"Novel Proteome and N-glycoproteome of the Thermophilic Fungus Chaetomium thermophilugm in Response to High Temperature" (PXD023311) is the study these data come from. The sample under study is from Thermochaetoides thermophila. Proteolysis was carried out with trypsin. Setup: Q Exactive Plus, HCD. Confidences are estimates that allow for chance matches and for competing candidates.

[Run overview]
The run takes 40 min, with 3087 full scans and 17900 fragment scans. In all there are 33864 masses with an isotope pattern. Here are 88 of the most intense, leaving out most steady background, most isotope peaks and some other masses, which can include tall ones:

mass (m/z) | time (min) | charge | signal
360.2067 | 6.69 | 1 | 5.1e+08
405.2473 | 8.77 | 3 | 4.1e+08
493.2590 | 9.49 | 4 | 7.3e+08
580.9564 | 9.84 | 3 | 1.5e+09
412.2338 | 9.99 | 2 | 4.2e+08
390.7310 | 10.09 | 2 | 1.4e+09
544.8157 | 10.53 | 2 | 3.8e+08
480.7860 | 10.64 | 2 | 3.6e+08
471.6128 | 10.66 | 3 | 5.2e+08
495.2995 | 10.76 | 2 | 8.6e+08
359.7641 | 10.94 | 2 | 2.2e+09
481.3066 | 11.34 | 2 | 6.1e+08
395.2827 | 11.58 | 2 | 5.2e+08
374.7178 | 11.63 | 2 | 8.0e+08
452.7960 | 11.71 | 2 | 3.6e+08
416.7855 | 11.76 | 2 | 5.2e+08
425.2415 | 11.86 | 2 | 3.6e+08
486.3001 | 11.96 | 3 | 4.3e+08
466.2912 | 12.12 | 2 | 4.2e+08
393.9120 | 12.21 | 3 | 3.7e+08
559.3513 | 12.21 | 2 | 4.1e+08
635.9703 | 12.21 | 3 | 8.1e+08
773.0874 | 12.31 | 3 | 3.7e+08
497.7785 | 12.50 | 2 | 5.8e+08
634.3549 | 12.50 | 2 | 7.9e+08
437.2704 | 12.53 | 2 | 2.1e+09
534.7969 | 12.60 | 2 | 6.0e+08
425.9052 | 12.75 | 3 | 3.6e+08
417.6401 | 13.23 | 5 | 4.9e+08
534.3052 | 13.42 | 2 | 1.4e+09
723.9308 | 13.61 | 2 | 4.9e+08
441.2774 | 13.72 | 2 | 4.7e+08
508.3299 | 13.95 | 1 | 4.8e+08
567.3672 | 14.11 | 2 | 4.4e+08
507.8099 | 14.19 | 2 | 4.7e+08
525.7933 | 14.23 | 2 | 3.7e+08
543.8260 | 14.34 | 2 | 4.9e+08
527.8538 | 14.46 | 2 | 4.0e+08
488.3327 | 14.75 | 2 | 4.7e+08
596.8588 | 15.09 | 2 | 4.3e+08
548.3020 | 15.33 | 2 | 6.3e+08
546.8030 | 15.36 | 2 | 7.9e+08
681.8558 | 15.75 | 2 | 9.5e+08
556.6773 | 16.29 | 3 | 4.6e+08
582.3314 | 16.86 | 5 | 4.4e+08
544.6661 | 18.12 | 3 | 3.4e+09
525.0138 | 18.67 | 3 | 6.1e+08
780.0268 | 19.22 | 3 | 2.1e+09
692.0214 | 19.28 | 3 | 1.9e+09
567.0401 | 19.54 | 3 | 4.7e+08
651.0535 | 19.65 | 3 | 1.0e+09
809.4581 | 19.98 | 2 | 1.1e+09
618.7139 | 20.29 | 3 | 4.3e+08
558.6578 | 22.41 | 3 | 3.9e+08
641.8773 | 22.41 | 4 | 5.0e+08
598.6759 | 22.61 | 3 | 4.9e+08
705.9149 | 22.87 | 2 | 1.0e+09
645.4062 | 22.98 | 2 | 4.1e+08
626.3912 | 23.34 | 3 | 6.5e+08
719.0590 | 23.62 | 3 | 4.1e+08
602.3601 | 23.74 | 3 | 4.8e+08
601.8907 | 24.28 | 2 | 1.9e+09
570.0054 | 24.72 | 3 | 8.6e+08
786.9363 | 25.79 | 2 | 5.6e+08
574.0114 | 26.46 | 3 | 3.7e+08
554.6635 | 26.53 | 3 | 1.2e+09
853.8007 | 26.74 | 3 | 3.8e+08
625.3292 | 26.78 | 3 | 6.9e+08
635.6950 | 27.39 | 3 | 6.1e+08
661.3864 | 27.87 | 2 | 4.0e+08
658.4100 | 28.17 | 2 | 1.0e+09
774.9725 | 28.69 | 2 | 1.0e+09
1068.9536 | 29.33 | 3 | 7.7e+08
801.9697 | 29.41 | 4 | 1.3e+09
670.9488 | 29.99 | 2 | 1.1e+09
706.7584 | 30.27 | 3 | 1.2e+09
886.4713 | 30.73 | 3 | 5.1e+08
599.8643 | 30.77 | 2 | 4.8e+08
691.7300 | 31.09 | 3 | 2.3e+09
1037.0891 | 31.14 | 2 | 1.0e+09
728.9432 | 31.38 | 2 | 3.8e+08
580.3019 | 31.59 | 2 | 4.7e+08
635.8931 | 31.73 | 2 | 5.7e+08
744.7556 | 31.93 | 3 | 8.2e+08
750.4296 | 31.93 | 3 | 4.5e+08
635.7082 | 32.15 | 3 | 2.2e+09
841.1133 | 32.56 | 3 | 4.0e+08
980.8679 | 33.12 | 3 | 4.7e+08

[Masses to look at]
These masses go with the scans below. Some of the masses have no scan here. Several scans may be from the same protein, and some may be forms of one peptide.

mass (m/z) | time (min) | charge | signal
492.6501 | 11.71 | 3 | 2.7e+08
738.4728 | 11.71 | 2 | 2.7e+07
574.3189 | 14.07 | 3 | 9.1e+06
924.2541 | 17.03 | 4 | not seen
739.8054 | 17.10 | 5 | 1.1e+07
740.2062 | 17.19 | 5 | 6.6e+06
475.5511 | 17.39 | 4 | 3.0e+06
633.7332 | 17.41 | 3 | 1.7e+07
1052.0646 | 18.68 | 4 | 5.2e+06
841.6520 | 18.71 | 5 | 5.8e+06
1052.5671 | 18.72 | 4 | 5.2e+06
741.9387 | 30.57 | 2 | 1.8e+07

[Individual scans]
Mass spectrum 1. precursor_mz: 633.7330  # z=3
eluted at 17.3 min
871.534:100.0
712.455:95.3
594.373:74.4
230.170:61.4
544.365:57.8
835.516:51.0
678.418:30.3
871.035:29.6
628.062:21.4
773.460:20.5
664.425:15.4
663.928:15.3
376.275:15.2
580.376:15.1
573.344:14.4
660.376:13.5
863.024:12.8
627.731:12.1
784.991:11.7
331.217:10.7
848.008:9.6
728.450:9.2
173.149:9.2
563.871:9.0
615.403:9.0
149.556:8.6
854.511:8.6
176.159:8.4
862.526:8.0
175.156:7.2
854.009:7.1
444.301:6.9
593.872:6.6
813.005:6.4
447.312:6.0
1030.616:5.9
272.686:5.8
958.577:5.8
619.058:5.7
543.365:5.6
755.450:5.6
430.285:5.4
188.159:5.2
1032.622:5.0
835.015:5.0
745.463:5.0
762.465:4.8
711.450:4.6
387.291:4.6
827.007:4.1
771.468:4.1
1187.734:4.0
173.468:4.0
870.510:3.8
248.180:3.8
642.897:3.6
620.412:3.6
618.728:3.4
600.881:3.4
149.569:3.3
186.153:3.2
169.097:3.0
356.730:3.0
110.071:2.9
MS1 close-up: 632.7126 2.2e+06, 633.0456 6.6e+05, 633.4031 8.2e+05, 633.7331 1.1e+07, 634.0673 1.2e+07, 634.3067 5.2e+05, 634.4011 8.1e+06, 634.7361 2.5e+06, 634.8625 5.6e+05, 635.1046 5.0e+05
Candidate sequences: unidentified

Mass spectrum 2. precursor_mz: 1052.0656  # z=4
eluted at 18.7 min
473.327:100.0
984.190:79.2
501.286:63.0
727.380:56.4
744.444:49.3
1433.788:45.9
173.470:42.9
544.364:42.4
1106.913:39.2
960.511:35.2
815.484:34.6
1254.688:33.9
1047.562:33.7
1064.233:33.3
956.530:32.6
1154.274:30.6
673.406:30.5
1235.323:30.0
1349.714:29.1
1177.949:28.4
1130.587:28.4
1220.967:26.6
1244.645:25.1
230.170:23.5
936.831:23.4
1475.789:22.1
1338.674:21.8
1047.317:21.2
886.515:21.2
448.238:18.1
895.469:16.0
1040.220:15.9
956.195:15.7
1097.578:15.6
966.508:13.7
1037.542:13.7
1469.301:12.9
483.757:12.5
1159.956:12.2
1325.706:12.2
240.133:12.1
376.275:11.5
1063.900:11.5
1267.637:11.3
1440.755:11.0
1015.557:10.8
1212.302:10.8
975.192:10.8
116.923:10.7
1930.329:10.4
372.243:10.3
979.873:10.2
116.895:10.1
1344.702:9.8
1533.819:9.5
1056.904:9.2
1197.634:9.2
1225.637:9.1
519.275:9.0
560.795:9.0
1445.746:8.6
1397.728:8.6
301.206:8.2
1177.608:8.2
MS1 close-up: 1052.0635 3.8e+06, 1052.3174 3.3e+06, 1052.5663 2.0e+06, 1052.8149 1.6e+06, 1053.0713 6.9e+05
Candidate sequences:
1. (tmt)-AAEPEPAAATEAPAEEAK(tmt)K(tmt)EEAAPAAEAAAEAPK(tmt) isolated at M+1 (very high, 99%)
From: Meiotic expression up-regulated protein 6 PH domain-containing protein (CTHT_0073550, G0SHV9, Chaetomium thermophilum)
Matched peaks:
473.327:100.0 <y2>
984.190:79.2 <b23^3+>
501.286:63.0 <b3>
727.380:56.4 <b5>
744.444:49.3 <y5>
1433.788:45.9 <y22^2+>
173.470:42.9 <?>
544.364:42.4 <y3>
1106.913:39.2 <b27^3+>
960.511:35.2 <b22^3+>
815.484:34.6 <y6>
1254.688:33.9 <y11>
1047.562:33.7 <precursor-NH3^4+>
1064.233:33.3 <b26^3+ iso1>
956.530:32.6 <y22^3+ iso1>
1154.274:30.6 <b29^3+>
673.406:30.5 <y4>
1235.323:30.0 <y31^3+>
1349.714:29.1 <?>
1177.949:28.4 <b30^3+>
1130.587:28.4 <b28^3+>
1220.967:26.6 <b31^3+>
1244.645:25.1 <b32^3+>
230.170:23.5 <tag ion>
936.831:23.4 <b21^3+>
1475.789:22.1 <b23^2+>
1338.674:21.8 <b12>
1047.317:21.2 <precursor-H2O^4+>
886.515:21.2 <y7>
448.238:18.1 <?>
895.469:16.0 <b7>
1040.220:15.9 <b25^3+>
956.195:15.7 <y22^3+>
1097.578:15.6 <?>
966.508:13.7 <b8>
1037.542:13.7 <b9>
1469.301:12.9 <y23^2+>
483.757:12.5 <?>
1159.956:12.2 <y29^3+>
1325.706:12.2 <?>
240.133:12.1 <int(PAA)>
376.275:11.5 <y1>
1063.900:11.5 <b26^3+>
1267.637:11.3 <b11>
1440.755:11.0 <?>
1015.557:10.8 <y8>
1212.302:10.8 <?>
975.192:10.8 <?>
116.923:10.7 <?>
1930.329:10.4 <?>
372.243:10.3 <b2>
979.873:10.2 <y23^3+>
116.895:10.1 <?>
1344.702:9.8 <?>
1533.819:9.5 <y24^2+>
1056.904:9.2 <?>
1197.634:9.2 <?>
1225.637:9.1 <?>
519.275:9.0 <?>
560.795:9.0 <?>
1445.746:8.6 <?>
1397.728:8.6 <?>
301.206:8.2 <b1>
1177.608:8.2 <?>

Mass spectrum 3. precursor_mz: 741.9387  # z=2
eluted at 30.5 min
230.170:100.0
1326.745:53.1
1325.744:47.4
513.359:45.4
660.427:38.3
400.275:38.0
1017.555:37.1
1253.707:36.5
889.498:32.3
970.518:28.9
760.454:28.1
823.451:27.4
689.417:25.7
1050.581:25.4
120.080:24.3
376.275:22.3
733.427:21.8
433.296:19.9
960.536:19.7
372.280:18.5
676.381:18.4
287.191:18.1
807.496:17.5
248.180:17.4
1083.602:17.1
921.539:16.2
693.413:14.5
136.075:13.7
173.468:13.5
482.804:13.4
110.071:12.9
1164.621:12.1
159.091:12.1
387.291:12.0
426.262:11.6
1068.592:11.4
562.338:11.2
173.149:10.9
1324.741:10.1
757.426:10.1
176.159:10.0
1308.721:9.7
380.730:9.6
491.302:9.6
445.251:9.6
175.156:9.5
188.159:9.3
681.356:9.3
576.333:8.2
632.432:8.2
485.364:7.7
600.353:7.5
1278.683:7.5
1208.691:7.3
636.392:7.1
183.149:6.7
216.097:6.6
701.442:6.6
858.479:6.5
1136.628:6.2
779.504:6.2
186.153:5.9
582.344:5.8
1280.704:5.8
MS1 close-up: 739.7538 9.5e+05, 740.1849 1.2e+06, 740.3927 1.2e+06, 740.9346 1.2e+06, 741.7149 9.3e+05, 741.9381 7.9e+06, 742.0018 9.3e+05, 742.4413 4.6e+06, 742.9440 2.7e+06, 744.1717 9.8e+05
Candidate sequences:
1. (tmt)-GLLFFNE(cam)K(tmt) (high, 90%)
From: Meiotic expression up-regulated protein 6 PH domain-containing protein (CTHT_0073550, G0SHV9, Chaetomium thermophilum)
Matched peaks:
230.170:100.0 <tag ion>
1326.745:53.1 <?>
1325.744:47.4 <?>
513.359:45.4 <b3>
660.427:38.3 <b4>
400.275:38.0 <b2>
1017.555:37.1 <?>
1253.707:36.5 <?>
889.498:32.3 <?>
970.518:28.9 <y5>
760.454:28.1 <?>
823.451:27.4 <y4>
689.417:25.7 <?>
1050.581:25.4 <?>
120.080:24.3 <F immonium>
376.275:22.3 <y1>
733.427:21.8 <precursor-NH3^2+>
433.296:19.9 <?>
960.536:19.7 <?>
372.280:18.5 <a2>
676.381:18.4 <y3>
287.191:18.1 <b1>
807.496:17.5 <b5>
248.180:17.4 <?>
1083.602:17.1 <y6>
921.539:16.2 <b6>
693.413:14.5 <?>
136.075:13.7 <?>
173.468:13.5 <?>
482.804:13.4 <?>
110.071:12.9 <?>
1164.621:12.1 <?>
159.091:12.1 <?>
387.291:12.0 <?>
426.262:11.6 <?>
1068.592:11.4 <?>
562.338:11.2 <y2>
173.149:10.9 <?>
1324.741:10.1 <?>
757.426:10.1 <?>
176.159:10.0 <?>
1308.721:9.7 <?>
380.730:9.6 <?>
491.302:9.6 <?>
445.251:9.6 <?>
175.156:9.5 <?>
188.159:9.3 <?>
681.356:9.3 <?>
576.333:8.2 <?>
632.432:8.2 <a4>
485.364:7.7 <a3>
600.353:7.5 <?>
1278.683:7.5 <?>
1208.691:7.3 <?>
636.392:7.1 <?>
183.149:6.7 <?>
216.097:6.6 <?>
701.442:6.6 <?>
858.479:6.5 <?>
1136.628:6.2 <?>
779.504:6.2 <a5>
186.153:5.9 <?>
582.344:5.8 <?>
1280.704:5.8 <?>

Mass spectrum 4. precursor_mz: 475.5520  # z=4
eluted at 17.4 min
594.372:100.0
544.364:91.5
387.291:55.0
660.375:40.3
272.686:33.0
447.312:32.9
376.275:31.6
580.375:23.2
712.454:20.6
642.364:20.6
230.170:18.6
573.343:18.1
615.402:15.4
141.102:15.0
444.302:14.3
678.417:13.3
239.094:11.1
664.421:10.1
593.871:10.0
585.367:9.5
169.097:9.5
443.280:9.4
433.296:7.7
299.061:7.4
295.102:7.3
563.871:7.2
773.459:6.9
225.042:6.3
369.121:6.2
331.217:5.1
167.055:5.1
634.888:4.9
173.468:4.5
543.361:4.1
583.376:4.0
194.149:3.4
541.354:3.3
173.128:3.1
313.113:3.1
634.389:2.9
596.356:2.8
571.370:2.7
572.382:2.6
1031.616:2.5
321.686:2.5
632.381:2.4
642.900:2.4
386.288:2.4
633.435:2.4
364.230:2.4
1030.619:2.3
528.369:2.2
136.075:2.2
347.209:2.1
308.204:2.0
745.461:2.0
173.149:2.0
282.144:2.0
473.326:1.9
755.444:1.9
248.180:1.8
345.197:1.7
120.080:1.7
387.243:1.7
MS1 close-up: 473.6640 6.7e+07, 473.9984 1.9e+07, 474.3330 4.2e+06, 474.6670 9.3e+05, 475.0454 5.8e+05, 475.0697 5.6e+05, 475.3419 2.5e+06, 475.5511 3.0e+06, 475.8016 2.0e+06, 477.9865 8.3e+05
Candidate sequences: no reliable match

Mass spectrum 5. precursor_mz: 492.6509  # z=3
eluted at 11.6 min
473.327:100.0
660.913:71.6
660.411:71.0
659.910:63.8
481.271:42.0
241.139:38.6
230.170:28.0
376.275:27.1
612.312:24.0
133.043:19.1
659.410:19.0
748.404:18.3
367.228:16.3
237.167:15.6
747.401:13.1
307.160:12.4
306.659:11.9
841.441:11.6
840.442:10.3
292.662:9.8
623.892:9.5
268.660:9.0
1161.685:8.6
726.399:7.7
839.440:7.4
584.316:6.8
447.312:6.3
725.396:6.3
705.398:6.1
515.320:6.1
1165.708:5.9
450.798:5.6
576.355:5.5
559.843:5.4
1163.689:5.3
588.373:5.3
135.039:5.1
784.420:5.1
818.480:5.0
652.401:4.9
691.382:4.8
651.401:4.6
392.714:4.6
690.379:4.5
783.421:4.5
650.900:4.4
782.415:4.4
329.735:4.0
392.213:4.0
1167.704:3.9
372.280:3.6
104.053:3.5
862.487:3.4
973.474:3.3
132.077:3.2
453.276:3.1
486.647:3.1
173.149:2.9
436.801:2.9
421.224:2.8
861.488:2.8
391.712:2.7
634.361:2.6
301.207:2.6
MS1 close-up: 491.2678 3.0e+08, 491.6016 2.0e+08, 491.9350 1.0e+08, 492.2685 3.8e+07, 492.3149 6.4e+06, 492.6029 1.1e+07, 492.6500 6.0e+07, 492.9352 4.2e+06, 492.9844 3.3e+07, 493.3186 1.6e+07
Candidate sequences:
1. (tmt)-AK(tmt)IEEAK(tmt) (high, 90%)
From: Meiotic expression up-regulated protein 6 PH domain-containing protein (CTHT_0073550, G0SHV9, Chaetomium thermophilum)
Matched peaks:
473.327:100.0 <?>
660.913:71.6 <?>
660.411:71.0 <?>
659.910:63.8 <?>
481.271:42.0 <?>
241.139:38.6 <?>
230.170:28.0 <tag ion>
376.275:27.1 <y1>
612.312:24.0 <?>
133.043:19.1 <?>
659.410:19.0 <?>
748.404:18.3 <?>
367.228:16.3 <?>
237.167:15.6 <?>
747.401:13.1 <?>
307.160:12.4 <?>
306.659:11.9 <?>
841.441:11.6 <?>
840.442:10.3 <?>
292.662:9.8 <?>
623.892:9.5 <?>
268.660:9.0 <?>
1161.685:8.6 <?>
726.399:7.7 <?>
839.440:7.4 <?>
584.316:6.8 <?>
447.312:6.3 <y2>
725.396:6.3 <?>
705.398:6.1 <y4>
515.320:6.1 <b5^2+>
1165.708:5.9 <?>
450.798:5.6 <b4^2+>
576.355:5.5 <y3>
559.843:5.4 <?>
1163.689:5.3 <?>
588.373:5.3 <y6^2+>
135.039:5.1 <?>
784.420:5.1 <?>
818.480:5.0 <y5>
652.401:4.9 <?>
691.382:4.8 <?>
651.401:4.6 <?>
392.714:4.6 <?>
690.379:4.5 <?>
783.421:4.5 <?>
650.900:4.4 <?>
782.415:4.4 <?>
329.735:4.0 <b2^2+>
392.213:4.0 <?>
1167.704:3.9 <?>
372.280:3.6 <?>
104.053:3.5 <?>
862.487:3.4 <?>
973.474:3.3 <?>
132.077:3.2 <?>
453.276:3.1 <?>
486.647:3.1 <precursor-H2O^3+>
173.149:2.9 <?>
436.801:2.9 <?>
421.224:2.8 <?>
861.488:2.8 <?>
391.712:2.7 <?>
634.361:2.6 <?>
301.207:2.6 <b1>
Probably mixed in: (tmt)-HNMLGGC(cam)PK(tmt), 3+, precursor 491.27. Ions: y2 473.327, b2 481.271, b3 612.312, y4 690.379, b4 725.396, y5 747.401, b5 782.415, b6 839.440

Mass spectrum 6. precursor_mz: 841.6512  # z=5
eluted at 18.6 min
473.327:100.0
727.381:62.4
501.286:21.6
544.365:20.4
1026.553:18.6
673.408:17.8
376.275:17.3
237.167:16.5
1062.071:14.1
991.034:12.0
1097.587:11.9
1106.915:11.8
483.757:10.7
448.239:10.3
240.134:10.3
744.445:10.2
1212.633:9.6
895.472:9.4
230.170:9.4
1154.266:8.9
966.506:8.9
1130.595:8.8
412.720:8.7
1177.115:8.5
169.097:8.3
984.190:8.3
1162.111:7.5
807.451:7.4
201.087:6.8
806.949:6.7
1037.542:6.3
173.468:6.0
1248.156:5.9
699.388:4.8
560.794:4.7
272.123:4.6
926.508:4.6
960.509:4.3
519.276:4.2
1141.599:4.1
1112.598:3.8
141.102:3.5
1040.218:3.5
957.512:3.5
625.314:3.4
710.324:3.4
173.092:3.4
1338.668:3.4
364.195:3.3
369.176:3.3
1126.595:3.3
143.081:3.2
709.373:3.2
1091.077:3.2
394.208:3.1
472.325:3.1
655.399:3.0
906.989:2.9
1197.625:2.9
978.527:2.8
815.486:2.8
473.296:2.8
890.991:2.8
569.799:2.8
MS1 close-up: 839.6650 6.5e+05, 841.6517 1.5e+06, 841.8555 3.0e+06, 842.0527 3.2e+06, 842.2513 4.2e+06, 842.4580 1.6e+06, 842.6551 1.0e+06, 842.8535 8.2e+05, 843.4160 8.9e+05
Candidate sequences:
1. (tmt)-AAEPEPAAATEAPAEEAK(tmt)K(tmt)EEAAPAAEAAAEAPK(tmt) (high, 90%)
From: Meiotic expression up-regulated protein 6 PH domain-containing protein (CTHT_0073550, G0SHV9, Chaetomium thermophilum)
Matched peaks:
473.327:100.0 <y2>
727.381:62.4 <b5>
501.286:21.6 <b3>
544.365:20.4 <y3>
1026.553:18.6 <?>
673.408:17.8 <y4>
376.275:17.3 <y1>
237.167:16.5 <y2^2+>
1062.071:14.1 <?>
991.034:12.0 <?>
1097.587:11.9 <?>
1106.915:11.8 <b27^3+>
483.757:10.7 <?>
448.239:10.3 <?>
240.134:10.3 <int(PAA)>
744.445:10.2 <y5>
1212.633:9.6 <?>
895.472:9.4 <b7>
230.170:9.4 <tag ion>
1154.266:8.9 <b29^3+>
966.506:8.9 <b8>
1130.595:8.8 <b28^3+>
412.720:8.7 <?>
1177.115:8.5 <?>
169.097:8.3 <int(PA)>
984.190:8.3 <b23^3+>
1162.111:7.5 <?>
807.451:7.4 <?>
201.087:6.8 <int(AE)>
806.949:6.7 <?>
1037.542:6.3 <b9>
173.468:6.0 <?>
1248.156:5.9 <?>
699.388:4.8 <a5>
560.794:4.7 <?>
272.123:4.6 <int(EAA)>
926.508:4.6 <?>
960.509:4.3 <b22^3+>
519.276:4.2 <?>
1141.599:4.1 <?>
1112.598:3.8 <?>
141.102:3.5 <int(PA-CO)>
1040.218:3.5 <b25^3+>
957.512:3.5 <?>
625.314:3.4 <?>
710.324:3.4 <?>
173.092:3.4 <int(AT)>
1338.668:3.4 <b12>
364.195:3.3 <?>
369.176:3.3 <int(EPAA)>
1126.595:3.3 <?>
143.081:3.2 <int(AA)>
709.373:3.2 <b5-H2O>
1091.077:3.2 <?>
394.208:3.1 <?>
472.325:3.1 <?>
655.399:3.0 <y4-H2O>
906.989:2.9 <?>
1197.625:2.9 <?>
978.527:2.8 <?>
815.486:2.8 <y6>
473.296:2.8 <?>
890.991:2.8 <?>
569.799:2.8 <?>

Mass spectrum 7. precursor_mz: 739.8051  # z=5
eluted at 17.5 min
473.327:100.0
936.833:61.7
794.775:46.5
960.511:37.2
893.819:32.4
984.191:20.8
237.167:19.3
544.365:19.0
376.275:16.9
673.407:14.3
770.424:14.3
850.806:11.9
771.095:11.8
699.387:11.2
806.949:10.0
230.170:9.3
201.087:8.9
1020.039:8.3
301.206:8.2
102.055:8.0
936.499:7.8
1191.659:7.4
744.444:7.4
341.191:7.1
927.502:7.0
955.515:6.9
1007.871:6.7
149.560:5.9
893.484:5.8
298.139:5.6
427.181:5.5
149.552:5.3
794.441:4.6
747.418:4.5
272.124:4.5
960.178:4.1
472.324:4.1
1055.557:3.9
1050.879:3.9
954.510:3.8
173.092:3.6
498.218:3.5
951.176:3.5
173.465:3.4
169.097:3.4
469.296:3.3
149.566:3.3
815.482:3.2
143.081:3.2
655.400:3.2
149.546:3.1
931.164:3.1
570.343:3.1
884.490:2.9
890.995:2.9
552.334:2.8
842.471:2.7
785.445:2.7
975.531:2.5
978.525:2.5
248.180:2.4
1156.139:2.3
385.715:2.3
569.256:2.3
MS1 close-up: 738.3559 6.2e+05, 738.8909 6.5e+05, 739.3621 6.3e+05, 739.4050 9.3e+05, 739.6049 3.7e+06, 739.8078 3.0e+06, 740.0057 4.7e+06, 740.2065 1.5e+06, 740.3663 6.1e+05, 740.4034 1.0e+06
Candidate sequences:
1. (tmt)-APATEAPAEEAK(tmt)K(tmt)EEAAPAEEAAAEAPK(tmt) isolated at M+1 (very high, 99%)
From: Meiotic expression up-regulated protein 6 PH domain-containing protein (CTHT_0073550, G0SHV9, Chaetomium thermophilum)
Matched peaks:
473.327:100.0 <y2>
936.833:61.7 <b21^3+>
794.775:46.5 <b17^3+>
960.511:37.2 <b22^3+>
893.819:32.4 <b20^3+>
984.191:20.8 <b23^3+>
237.167:19.3 <y2^2+>
544.365:19.0 <y3>
376.275:16.9 <y1>
673.407:14.3 <y4>
770.424:14.3 <b6>
850.806:11.9 <b19^3+>
771.095:11.8 <b16^3+>
699.387:11.2 <b5>
806.949:10.0 <?>
230.170:9.3 <tag ion>
201.087:8.9 <int(EA)>
1020.039:8.3 <?>
301.206:8.2 <b1>
102.055:8.0 <E immonium>
936.499:7.8 <?>
1191.659:7.4 <b17^2+>
744.444:7.4 <y5>
341.191:7.1 <?>
927.502:7.0 <?>
955.515:6.9 <?>
1007.871:6.7 <b24^3+>
149.560:5.9 <?>
893.484:5.8 <?>
298.139:5.6 <int(EAP)>
427.181:5.5 <int(PAEE)>
149.552:5.3 <?>
794.441:4.6 <?>
747.418:4.5 <b15^3+>
272.124:4.5 <int(EAA)>
960.178:4.1 <?>
472.324:4.1 <?>
1055.557:3.9 <?>
1050.879:3.9 <b25^3+>
954.510:3.8 <?>
173.092:3.6 <int(AT)>
498.218:3.5 <int(PAEEA)>
951.176:3.5 <?>
173.465:3.4 <?>
169.097:3.4 <int(PA)>
469.296:3.3 <b3>
149.566:3.3 <?>
815.482:3.2 <y6>
143.081:3.2 <int(AA)>
655.400:3.2 <y4-H2O>
149.546:3.1 <?>
931.164:3.1 <?>
570.343:3.1 <b4>
884.490:2.9 <?>
890.995:2.9 <?>
552.334:2.8 <b4-H2O>
842.471:2.7 <?>
785.445:2.7 <?>
975.531:2.5 <y22^3+>
978.525:2.5 <?>
248.180:2.4 <?>
1156.139:2.3 <b16^2+>
385.715:2.3 <?>
569.256:2.3 <int(PAEEAA)>

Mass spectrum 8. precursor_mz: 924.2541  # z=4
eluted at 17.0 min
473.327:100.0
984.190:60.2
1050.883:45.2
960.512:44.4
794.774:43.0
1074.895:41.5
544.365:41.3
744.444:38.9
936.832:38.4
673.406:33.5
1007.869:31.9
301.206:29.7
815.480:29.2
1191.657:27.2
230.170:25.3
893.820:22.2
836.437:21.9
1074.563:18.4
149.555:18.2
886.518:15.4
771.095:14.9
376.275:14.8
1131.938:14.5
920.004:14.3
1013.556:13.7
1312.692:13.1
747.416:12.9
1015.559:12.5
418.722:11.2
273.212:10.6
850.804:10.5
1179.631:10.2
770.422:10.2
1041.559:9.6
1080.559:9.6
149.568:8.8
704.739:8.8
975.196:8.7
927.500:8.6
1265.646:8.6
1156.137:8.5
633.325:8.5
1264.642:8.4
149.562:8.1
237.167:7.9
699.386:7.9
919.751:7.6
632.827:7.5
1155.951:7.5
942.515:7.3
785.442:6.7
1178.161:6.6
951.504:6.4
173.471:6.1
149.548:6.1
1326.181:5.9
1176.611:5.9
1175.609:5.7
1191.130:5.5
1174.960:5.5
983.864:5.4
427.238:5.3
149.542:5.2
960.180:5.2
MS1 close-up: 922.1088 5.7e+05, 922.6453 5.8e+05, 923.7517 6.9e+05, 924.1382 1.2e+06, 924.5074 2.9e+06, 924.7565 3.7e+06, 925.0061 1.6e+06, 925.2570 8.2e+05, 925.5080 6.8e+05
Candidate sequences:
1. (tmt)-APATEAPAEEAK(tmt)K(tmt)EEAAPAEEAAAEAPK(tmt) (very high, 99%)
From: Meiotic expression up-regulated protein 6 PH domain-containing protein (CTHT_0073550, G0SHV9, Chaetomium thermophilum)
Matched peaks:
473.327:100.0 <y2>
984.190:60.2 <b23^3+>
1050.883:45.2 <b25^3+>
960.512:44.4 <b22^3+>
794.774:43.0 <b17^3+>
1074.895:41.5 <b26^3+ iso1>
544.365:41.3 <y3>
744.444:38.9 <y5>
936.832:38.4 <b21^3+>
673.406:33.5 <y4>
1007.869:31.9 <b24^3+>
301.206:29.7 <b1>
815.480:29.2 <y6>
1191.657:27.2 <b17^2+>
230.170:25.3 <tag ion>
893.820:22.2 <b20^3+>
836.437:21.9 <?>
1074.563:18.4 <b26^3+>
149.555:18.2 <?>
886.518:15.4 <y7>
771.095:14.9 <b16^3+>
376.275:14.8 <y1>
1131.938:14.5 <y27^3+>
920.004:14.3 <precursor-NH3^4+>
1013.556:13.7 <?>
1312.692:13.1 <y11>
747.416:12.9 <b15^3+>
1015.559:12.5 <y8>
418.722:11.2 <?>
273.212:10.6 <a1>
850.804:10.5 <b19^3+>
1179.631:10.2 <?>
770.422:10.2 <b6>
1041.559:9.6 <?>
1080.559:9.6 <?>
149.568:8.8 <?>
704.739:8.8 <?>
975.196:8.7 <?>
927.500:8.6 <?>
1265.646:8.6 <?>
1156.137:8.5 <b16^2+>
633.325:8.5 <?>
1264.642:8.4 <?>
149.562:8.1 <?>
237.167:7.9 <y2^2+>
699.386:7.9 <b5>
919.751:7.6 <precursor-H2O^4+>
632.827:7.5 <?>
1155.951:7.5 <?>
942.515:7.3 <?>
785.442:6.7 <?>
1178.161:6.6 <?>
951.504:6.4 <?>
173.471:6.1 <?>
149.548:6.1 <?>
1326.181:5.9 <?>
1176.611:5.9 <?>
1175.609:5.7 <?>
1191.130:5.5 <?>
1174.960:5.5 <?>
983.864:5.4 <?>
427.238:5.3 <?>
149.542:5.2 <?>
960.180:5.2 <?>

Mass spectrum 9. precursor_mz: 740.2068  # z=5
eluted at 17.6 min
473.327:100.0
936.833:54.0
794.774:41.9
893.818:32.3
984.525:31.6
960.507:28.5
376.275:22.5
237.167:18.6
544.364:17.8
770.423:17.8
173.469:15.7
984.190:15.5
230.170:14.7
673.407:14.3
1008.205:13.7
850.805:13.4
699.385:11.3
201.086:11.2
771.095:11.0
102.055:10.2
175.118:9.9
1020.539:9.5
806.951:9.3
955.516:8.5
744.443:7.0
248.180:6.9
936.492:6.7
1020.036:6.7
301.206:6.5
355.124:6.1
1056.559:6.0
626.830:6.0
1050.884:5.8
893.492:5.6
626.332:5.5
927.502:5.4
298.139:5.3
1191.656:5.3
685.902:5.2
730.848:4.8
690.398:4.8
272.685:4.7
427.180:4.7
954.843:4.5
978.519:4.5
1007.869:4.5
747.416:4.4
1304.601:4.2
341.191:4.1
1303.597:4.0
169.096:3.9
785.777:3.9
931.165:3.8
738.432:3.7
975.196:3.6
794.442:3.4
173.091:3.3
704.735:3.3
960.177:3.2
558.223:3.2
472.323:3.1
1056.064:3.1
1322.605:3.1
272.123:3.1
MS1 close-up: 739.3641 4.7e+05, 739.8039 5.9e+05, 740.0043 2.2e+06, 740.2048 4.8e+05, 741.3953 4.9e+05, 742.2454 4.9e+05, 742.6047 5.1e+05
Candidate sequences:
1. (tmt)-APATEAPAEEAK(tmt)K(tmt)EEAAPAEEAAAEAPK(tmt) isolated at M+3 (very high, 99%)
From: Meiotic expression up-regulated protein 6 PH domain-containing protein (CTHT_0073550, G0SHV9, Chaetomium thermophilum)
Matched peaks:
473.327:100.0 <y2>
936.833:54.0 <b21^3+>
794.774:41.9 <b17^3+>
893.818:32.3 <b20^3+>
984.525:31.6 <b23^3+ iso1>
960.507:28.5 <b22^3+>
376.275:22.5 <y1>
237.167:18.6 <y2^2+>
544.364:17.8 <y3>
770.423:17.8 <b6>
173.469:15.7 <?>
984.190:15.5 <b23^3+>
230.170:14.7 <tag ion>
673.407:14.3 <y4>
1008.205:13.7 <b24^3+ iso1>
850.805:13.4 <b19^3+>
699.385:11.3 <b5>
201.086:11.2 <int(EA)>
771.095:11.0 <b16^3+>
102.055:10.2 <E immonium>
175.118:9.9 <?>
1020.539:9.5 <?>
806.951:9.3 <?>
955.516:8.5 <?>
744.443:7.0 <y5>
248.180:6.9 <?>
936.492:6.7 <?>
1020.036:6.7 <?>
301.206:6.5 <b1>
355.124:6.1 <?>
1056.559:6.0 <?>
626.830:6.0 <?>
1050.884:5.8 <b25^3+>
893.492:5.6 <?>
626.332:5.5 <?>
927.502:5.4 <?>
298.139:5.3 <int(EAP)>
1191.656:5.3 <b17^2+>
685.902:5.2 <?>
730.848:4.8 <?>
690.398:4.8 <?>
272.685:4.7 <y3^2+>
427.180:4.7 <int(PAEE)>
954.843:4.5 <?>
978.519:4.5 <?>
1007.869:4.5 <b24^3+>
747.416:4.4 <b15^3+>
1304.601:4.2 <?>
341.191:4.1 <?>
1303.597:4.0 <?>
169.096:3.9 <int(PA)>
785.777:3.9 <?>
931.165:3.8 <?>
738.432:3.7 <?>
975.196:3.6 <?>
794.442:3.4 <?>
173.091:3.3 <int(AT)>
704.735:3.3 <?>
960.177:3.2 <?>
558.223:3.2 <?>
472.323:3.1 <?>
1056.064:3.1 <?>
1322.605:3.1 <?>
272.123:3.1 <int(EAA)>

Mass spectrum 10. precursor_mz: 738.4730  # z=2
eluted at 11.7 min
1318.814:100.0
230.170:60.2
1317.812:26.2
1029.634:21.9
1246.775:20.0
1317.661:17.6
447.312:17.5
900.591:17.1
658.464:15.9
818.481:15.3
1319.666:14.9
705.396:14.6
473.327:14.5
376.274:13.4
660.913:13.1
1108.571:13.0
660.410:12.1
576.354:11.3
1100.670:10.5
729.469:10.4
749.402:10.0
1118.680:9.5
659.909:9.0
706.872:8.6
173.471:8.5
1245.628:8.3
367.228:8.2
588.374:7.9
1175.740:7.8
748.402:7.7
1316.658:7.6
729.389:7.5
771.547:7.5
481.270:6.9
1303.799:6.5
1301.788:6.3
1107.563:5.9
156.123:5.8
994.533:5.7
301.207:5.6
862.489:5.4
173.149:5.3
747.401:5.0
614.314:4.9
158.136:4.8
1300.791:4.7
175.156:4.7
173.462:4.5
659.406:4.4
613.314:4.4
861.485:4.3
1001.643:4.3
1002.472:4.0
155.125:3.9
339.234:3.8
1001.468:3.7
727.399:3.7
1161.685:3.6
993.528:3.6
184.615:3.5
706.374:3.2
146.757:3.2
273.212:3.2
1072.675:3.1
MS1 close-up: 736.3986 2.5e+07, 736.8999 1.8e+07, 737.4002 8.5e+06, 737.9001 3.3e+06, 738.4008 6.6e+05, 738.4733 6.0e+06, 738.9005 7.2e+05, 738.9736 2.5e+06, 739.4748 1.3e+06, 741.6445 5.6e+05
Same neutral mass as scan 5, in a different charge state and at about the same time. Recurring here: that scan's b1, y1, y2, y3, y4, y5 and y6^2+.
Candidate sequences:
1. (tmt)-AK(tmt)IEEAK(tmt) (very high, 99%)
From: Meiotic expression up-regulated protein 6 PH domain-containing protein (CTHT_0073550, G0SHV9, Chaetomium thermophilum)
Matched peaks:
1318.814:100.0 <?>
230.170:60.2 <tag ion>
1317.812:26.2 <?>
1029.634:21.9 <b5>
1246.775:20.0 <?>
1317.661:17.6 <?>
447.312:17.5 <y2>
900.591:17.1 <b4>
658.464:15.9 <b2>
818.481:15.3 <y5>
1319.666:14.9 <?>
705.396:14.6 <y4>
473.327:14.5 <?>
376.274:13.4 <y1>
660.913:13.1 <?>
1108.571:13.0 <?>
660.410:12.1 <?>
576.354:11.3 <y3>
1100.670:10.5 <b6>
729.469:10.4 <precursor-H2O^2+>
749.402:10.0 <?>
1118.680:9.5 <?>
659.909:9.0 <?>
706.872:8.6 <?>
173.471:8.5 <?>
1245.628:8.3 <?>
367.228:8.2 <?>
588.374:7.9 <y6^2+>
1175.740:7.8 <y6>
748.402:7.7 <?>
1316.658:7.6 <?>
729.389:7.5 <?>
771.547:7.5 <b3>
481.270:6.9 <?>
1303.799:6.5 <?>
1301.788:6.3 <?>
1107.563:5.9 <?>
156.123:5.8 <?>
994.533:5.7 <?>
301.207:5.6 <b1>
862.489:5.4 <?>
173.149:5.3 <?>
747.401:5.0 <?>
614.314:4.9 <?>
158.136:4.8 <?>
1300.791:4.7 <?>
175.156:4.7 <?>
173.462:4.5 <?>
659.406:4.4 <?>
613.314:4.4 <?>
861.485:4.3 <?>
1001.643:4.3 <a5>
1002.472:4.0 <?>
155.125:3.9 <?>
339.234:3.8 <?>
1001.468:3.7 <?>
727.399:3.7 <?>
1161.685:3.6 <?>
993.528:3.6 <?>
184.615:3.5 <?>
706.374:3.2 <?>
146.757:3.2 <?>
273.212:3.2 <a1>
1072.675:3.1 <a6>

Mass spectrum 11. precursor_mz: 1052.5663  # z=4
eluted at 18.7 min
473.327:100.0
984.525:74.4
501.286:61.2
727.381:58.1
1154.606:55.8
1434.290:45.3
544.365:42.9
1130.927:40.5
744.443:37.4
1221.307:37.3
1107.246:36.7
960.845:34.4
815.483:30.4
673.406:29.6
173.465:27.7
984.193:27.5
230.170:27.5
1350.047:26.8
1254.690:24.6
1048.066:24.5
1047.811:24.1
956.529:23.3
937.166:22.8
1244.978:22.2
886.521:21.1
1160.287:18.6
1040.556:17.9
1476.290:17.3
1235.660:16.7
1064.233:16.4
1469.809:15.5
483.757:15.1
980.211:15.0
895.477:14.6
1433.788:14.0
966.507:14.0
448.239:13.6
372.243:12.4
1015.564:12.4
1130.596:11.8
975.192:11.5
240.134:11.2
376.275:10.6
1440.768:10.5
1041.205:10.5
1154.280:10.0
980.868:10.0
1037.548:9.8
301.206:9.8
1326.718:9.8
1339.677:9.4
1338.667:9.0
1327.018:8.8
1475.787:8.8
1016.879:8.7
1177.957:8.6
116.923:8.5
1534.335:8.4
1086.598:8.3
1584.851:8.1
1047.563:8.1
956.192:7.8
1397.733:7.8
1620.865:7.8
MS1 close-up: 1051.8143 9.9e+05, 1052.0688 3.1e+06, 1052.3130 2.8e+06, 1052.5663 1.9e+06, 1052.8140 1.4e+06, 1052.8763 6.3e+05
Candidate sequences:
1. (tmt)-AAEPEPAAATEAPAEEAK(tmt)K(tmt)EEAAPAAEAAAEAPK(tmt) isolated at M+3 (very high, 99%)
From: Meiotic expression up-regulated protein 6 PH domain-containing protein (CTHT_0073550, G0SHV9, Chaetomium thermophilum)
Matched peaks:
473.327:100.0 <y2>
984.525:74.4 <b23^3+ iso1>
501.286:61.2 <b3>
727.381:58.1 <b5>
1154.606:55.8 <b29^3+ iso1>
1434.290:45.3 <y22^2+ iso1>
544.365:42.9 <y3>
1130.927:40.5 <b28^3+ iso1>
744.443:37.4 <y5>
1221.307:37.3 <?>
1107.246:36.7 <?>
960.845:34.4 <?>
815.483:30.4 <y6>
673.406:29.6 <y4>
173.465:27.7 <?>
984.193:27.5 <b23^3+>
230.170:27.5 <tag ion>
1350.047:26.8 <?>
1254.690:24.6 <y11>
1048.066:24.5 <precursor-NH3^4+ iso2>
1047.811:24.1 <precursor-NH3^4+ iso1>
956.529:23.3 <y22^3+ iso1>
937.166:22.8 <?>
1244.978:22.2 <?>
886.521:21.1 <y7>
1160.287:18.6 <?>
1040.556:17.9 <?>
1476.290:17.3 <b23^2+ iso1>
1235.660:16.7 <?>
1064.233:16.4 <?>
1469.809:15.5 <?>
483.757:15.1 <?>
980.211:15.0 <?>
895.477:14.6 <b7>
1433.788:14.0 <y22^2+>
966.507:14.0 <b8>
448.239:13.6 <?>
372.243:12.4 <b2>
1015.564:12.4 <y8>
1130.596:11.8 <b28^3+>
975.192:11.5 <?>
240.134:11.2 <int(PAA)>
376.275:10.6 <y1>
1440.768:10.5 <?>
1041.205:10.5 <?>
1154.280:10.0 <b29^3+>
980.868:10.0 <?>
1037.548:9.8 <b9>
301.206:9.8 <b1>
1326.718:9.8 <?>
1339.677:9.4 <b12 iso1>
1338.667:9.0 <b12>
1327.018:8.8 <?>
1475.787:8.8 <b23^2+>
1016.879:8.7 <?>
1177.957:8.6 <b30^3+>
116.923:8.5 <?>
1534.335:8.4 <?>
1086.598:8.3 <y9>
1584.851:8.1 <?>
1047.563:8.1 <precursor-NH3^4+>
956.192:7.8 <y22^3+>
1397.733:7.8 <?>
1620.865:7.8 <?>

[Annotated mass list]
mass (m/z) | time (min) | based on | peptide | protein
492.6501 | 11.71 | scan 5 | (tmt)-AK(tmt)IEEAK(tmt) | Meiotic expression up-regulated protein 6 PH domain-containing protein (G0SHV9)
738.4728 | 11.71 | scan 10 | (tmt)-AK(tmt)IEEAK(tmt) | Meiotic expression up-regulated protein 6 PH domain-containing protein (G0SHV9)
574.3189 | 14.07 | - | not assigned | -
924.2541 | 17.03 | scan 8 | (tmt)-APATEAPAEEAK(tmt)K(tmt)EEAAPAEEAAAEAPK(tmt) | Meiotic expression up-regulated protein 6 PH domain-containing protein (G0SHV9)
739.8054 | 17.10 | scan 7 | (tmt)-APATEAPAEEAK(tmt)K(tmt)EEAAPAEEAAAEAPK(tmt) isolated at M+1 | Meiotic expression up-regulated protein 6 PH domain-containing protein (G0SHV9)
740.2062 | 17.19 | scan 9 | (tmt)-APATEAPAEEAK(tmt)K(tmt)EEAAPAEEAAAEAPK(tmt) isolated at M+3 | Meiotic expression up-regulated protein 6 PH domain-containing protein (G0SHV9)
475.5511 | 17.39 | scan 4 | not assigned | -
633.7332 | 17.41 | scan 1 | not assigned | -
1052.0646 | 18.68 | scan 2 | (tmt)-AAEPEPAAATEAPAEEAK(tmt)K(tmt)EEAAPAAEAAAEAPK(tmt) isolated at M+1 | Meiotic expression up-regulated protein 6 PH domain-containing protein (G0SHV9)
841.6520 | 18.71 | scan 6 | (tmt)-AAEPEPAAATEAPAEEAK(tmt)K(tmt)EEAAPAAEAAAEAPK(tmt) | Meiotic expression up-regulated protein 6 PH domain-containing protein (G0SHV9)
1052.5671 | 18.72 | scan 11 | (tmt)-AAEPEPAAATEAPAEEAK(tmt)K(tmt)EEAAPAAEAAAEAPK(tmt) isolated at M+3 | Meiotic expression up-regulated protein 6 PH domain-containing protein (G0SHV9)
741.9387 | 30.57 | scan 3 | (tmt)-GLLFFNE(cam)K(tmt) | Meiotic expression up-regulated protein 6 PH domain-containing protein (G0SHV9)

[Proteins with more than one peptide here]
- Scans 2, 3, 5, 6, 7, 8, 9, 10 and 11: 4 peptides of Meiotic expression up-regulated protein 6 PH domain-containing protein (CTHT_0073550, G0SHV9, Chaetomium thermophilum). These scans cover residues 135-142, 196-202, 232-259 and 308-341 of its 578 residues.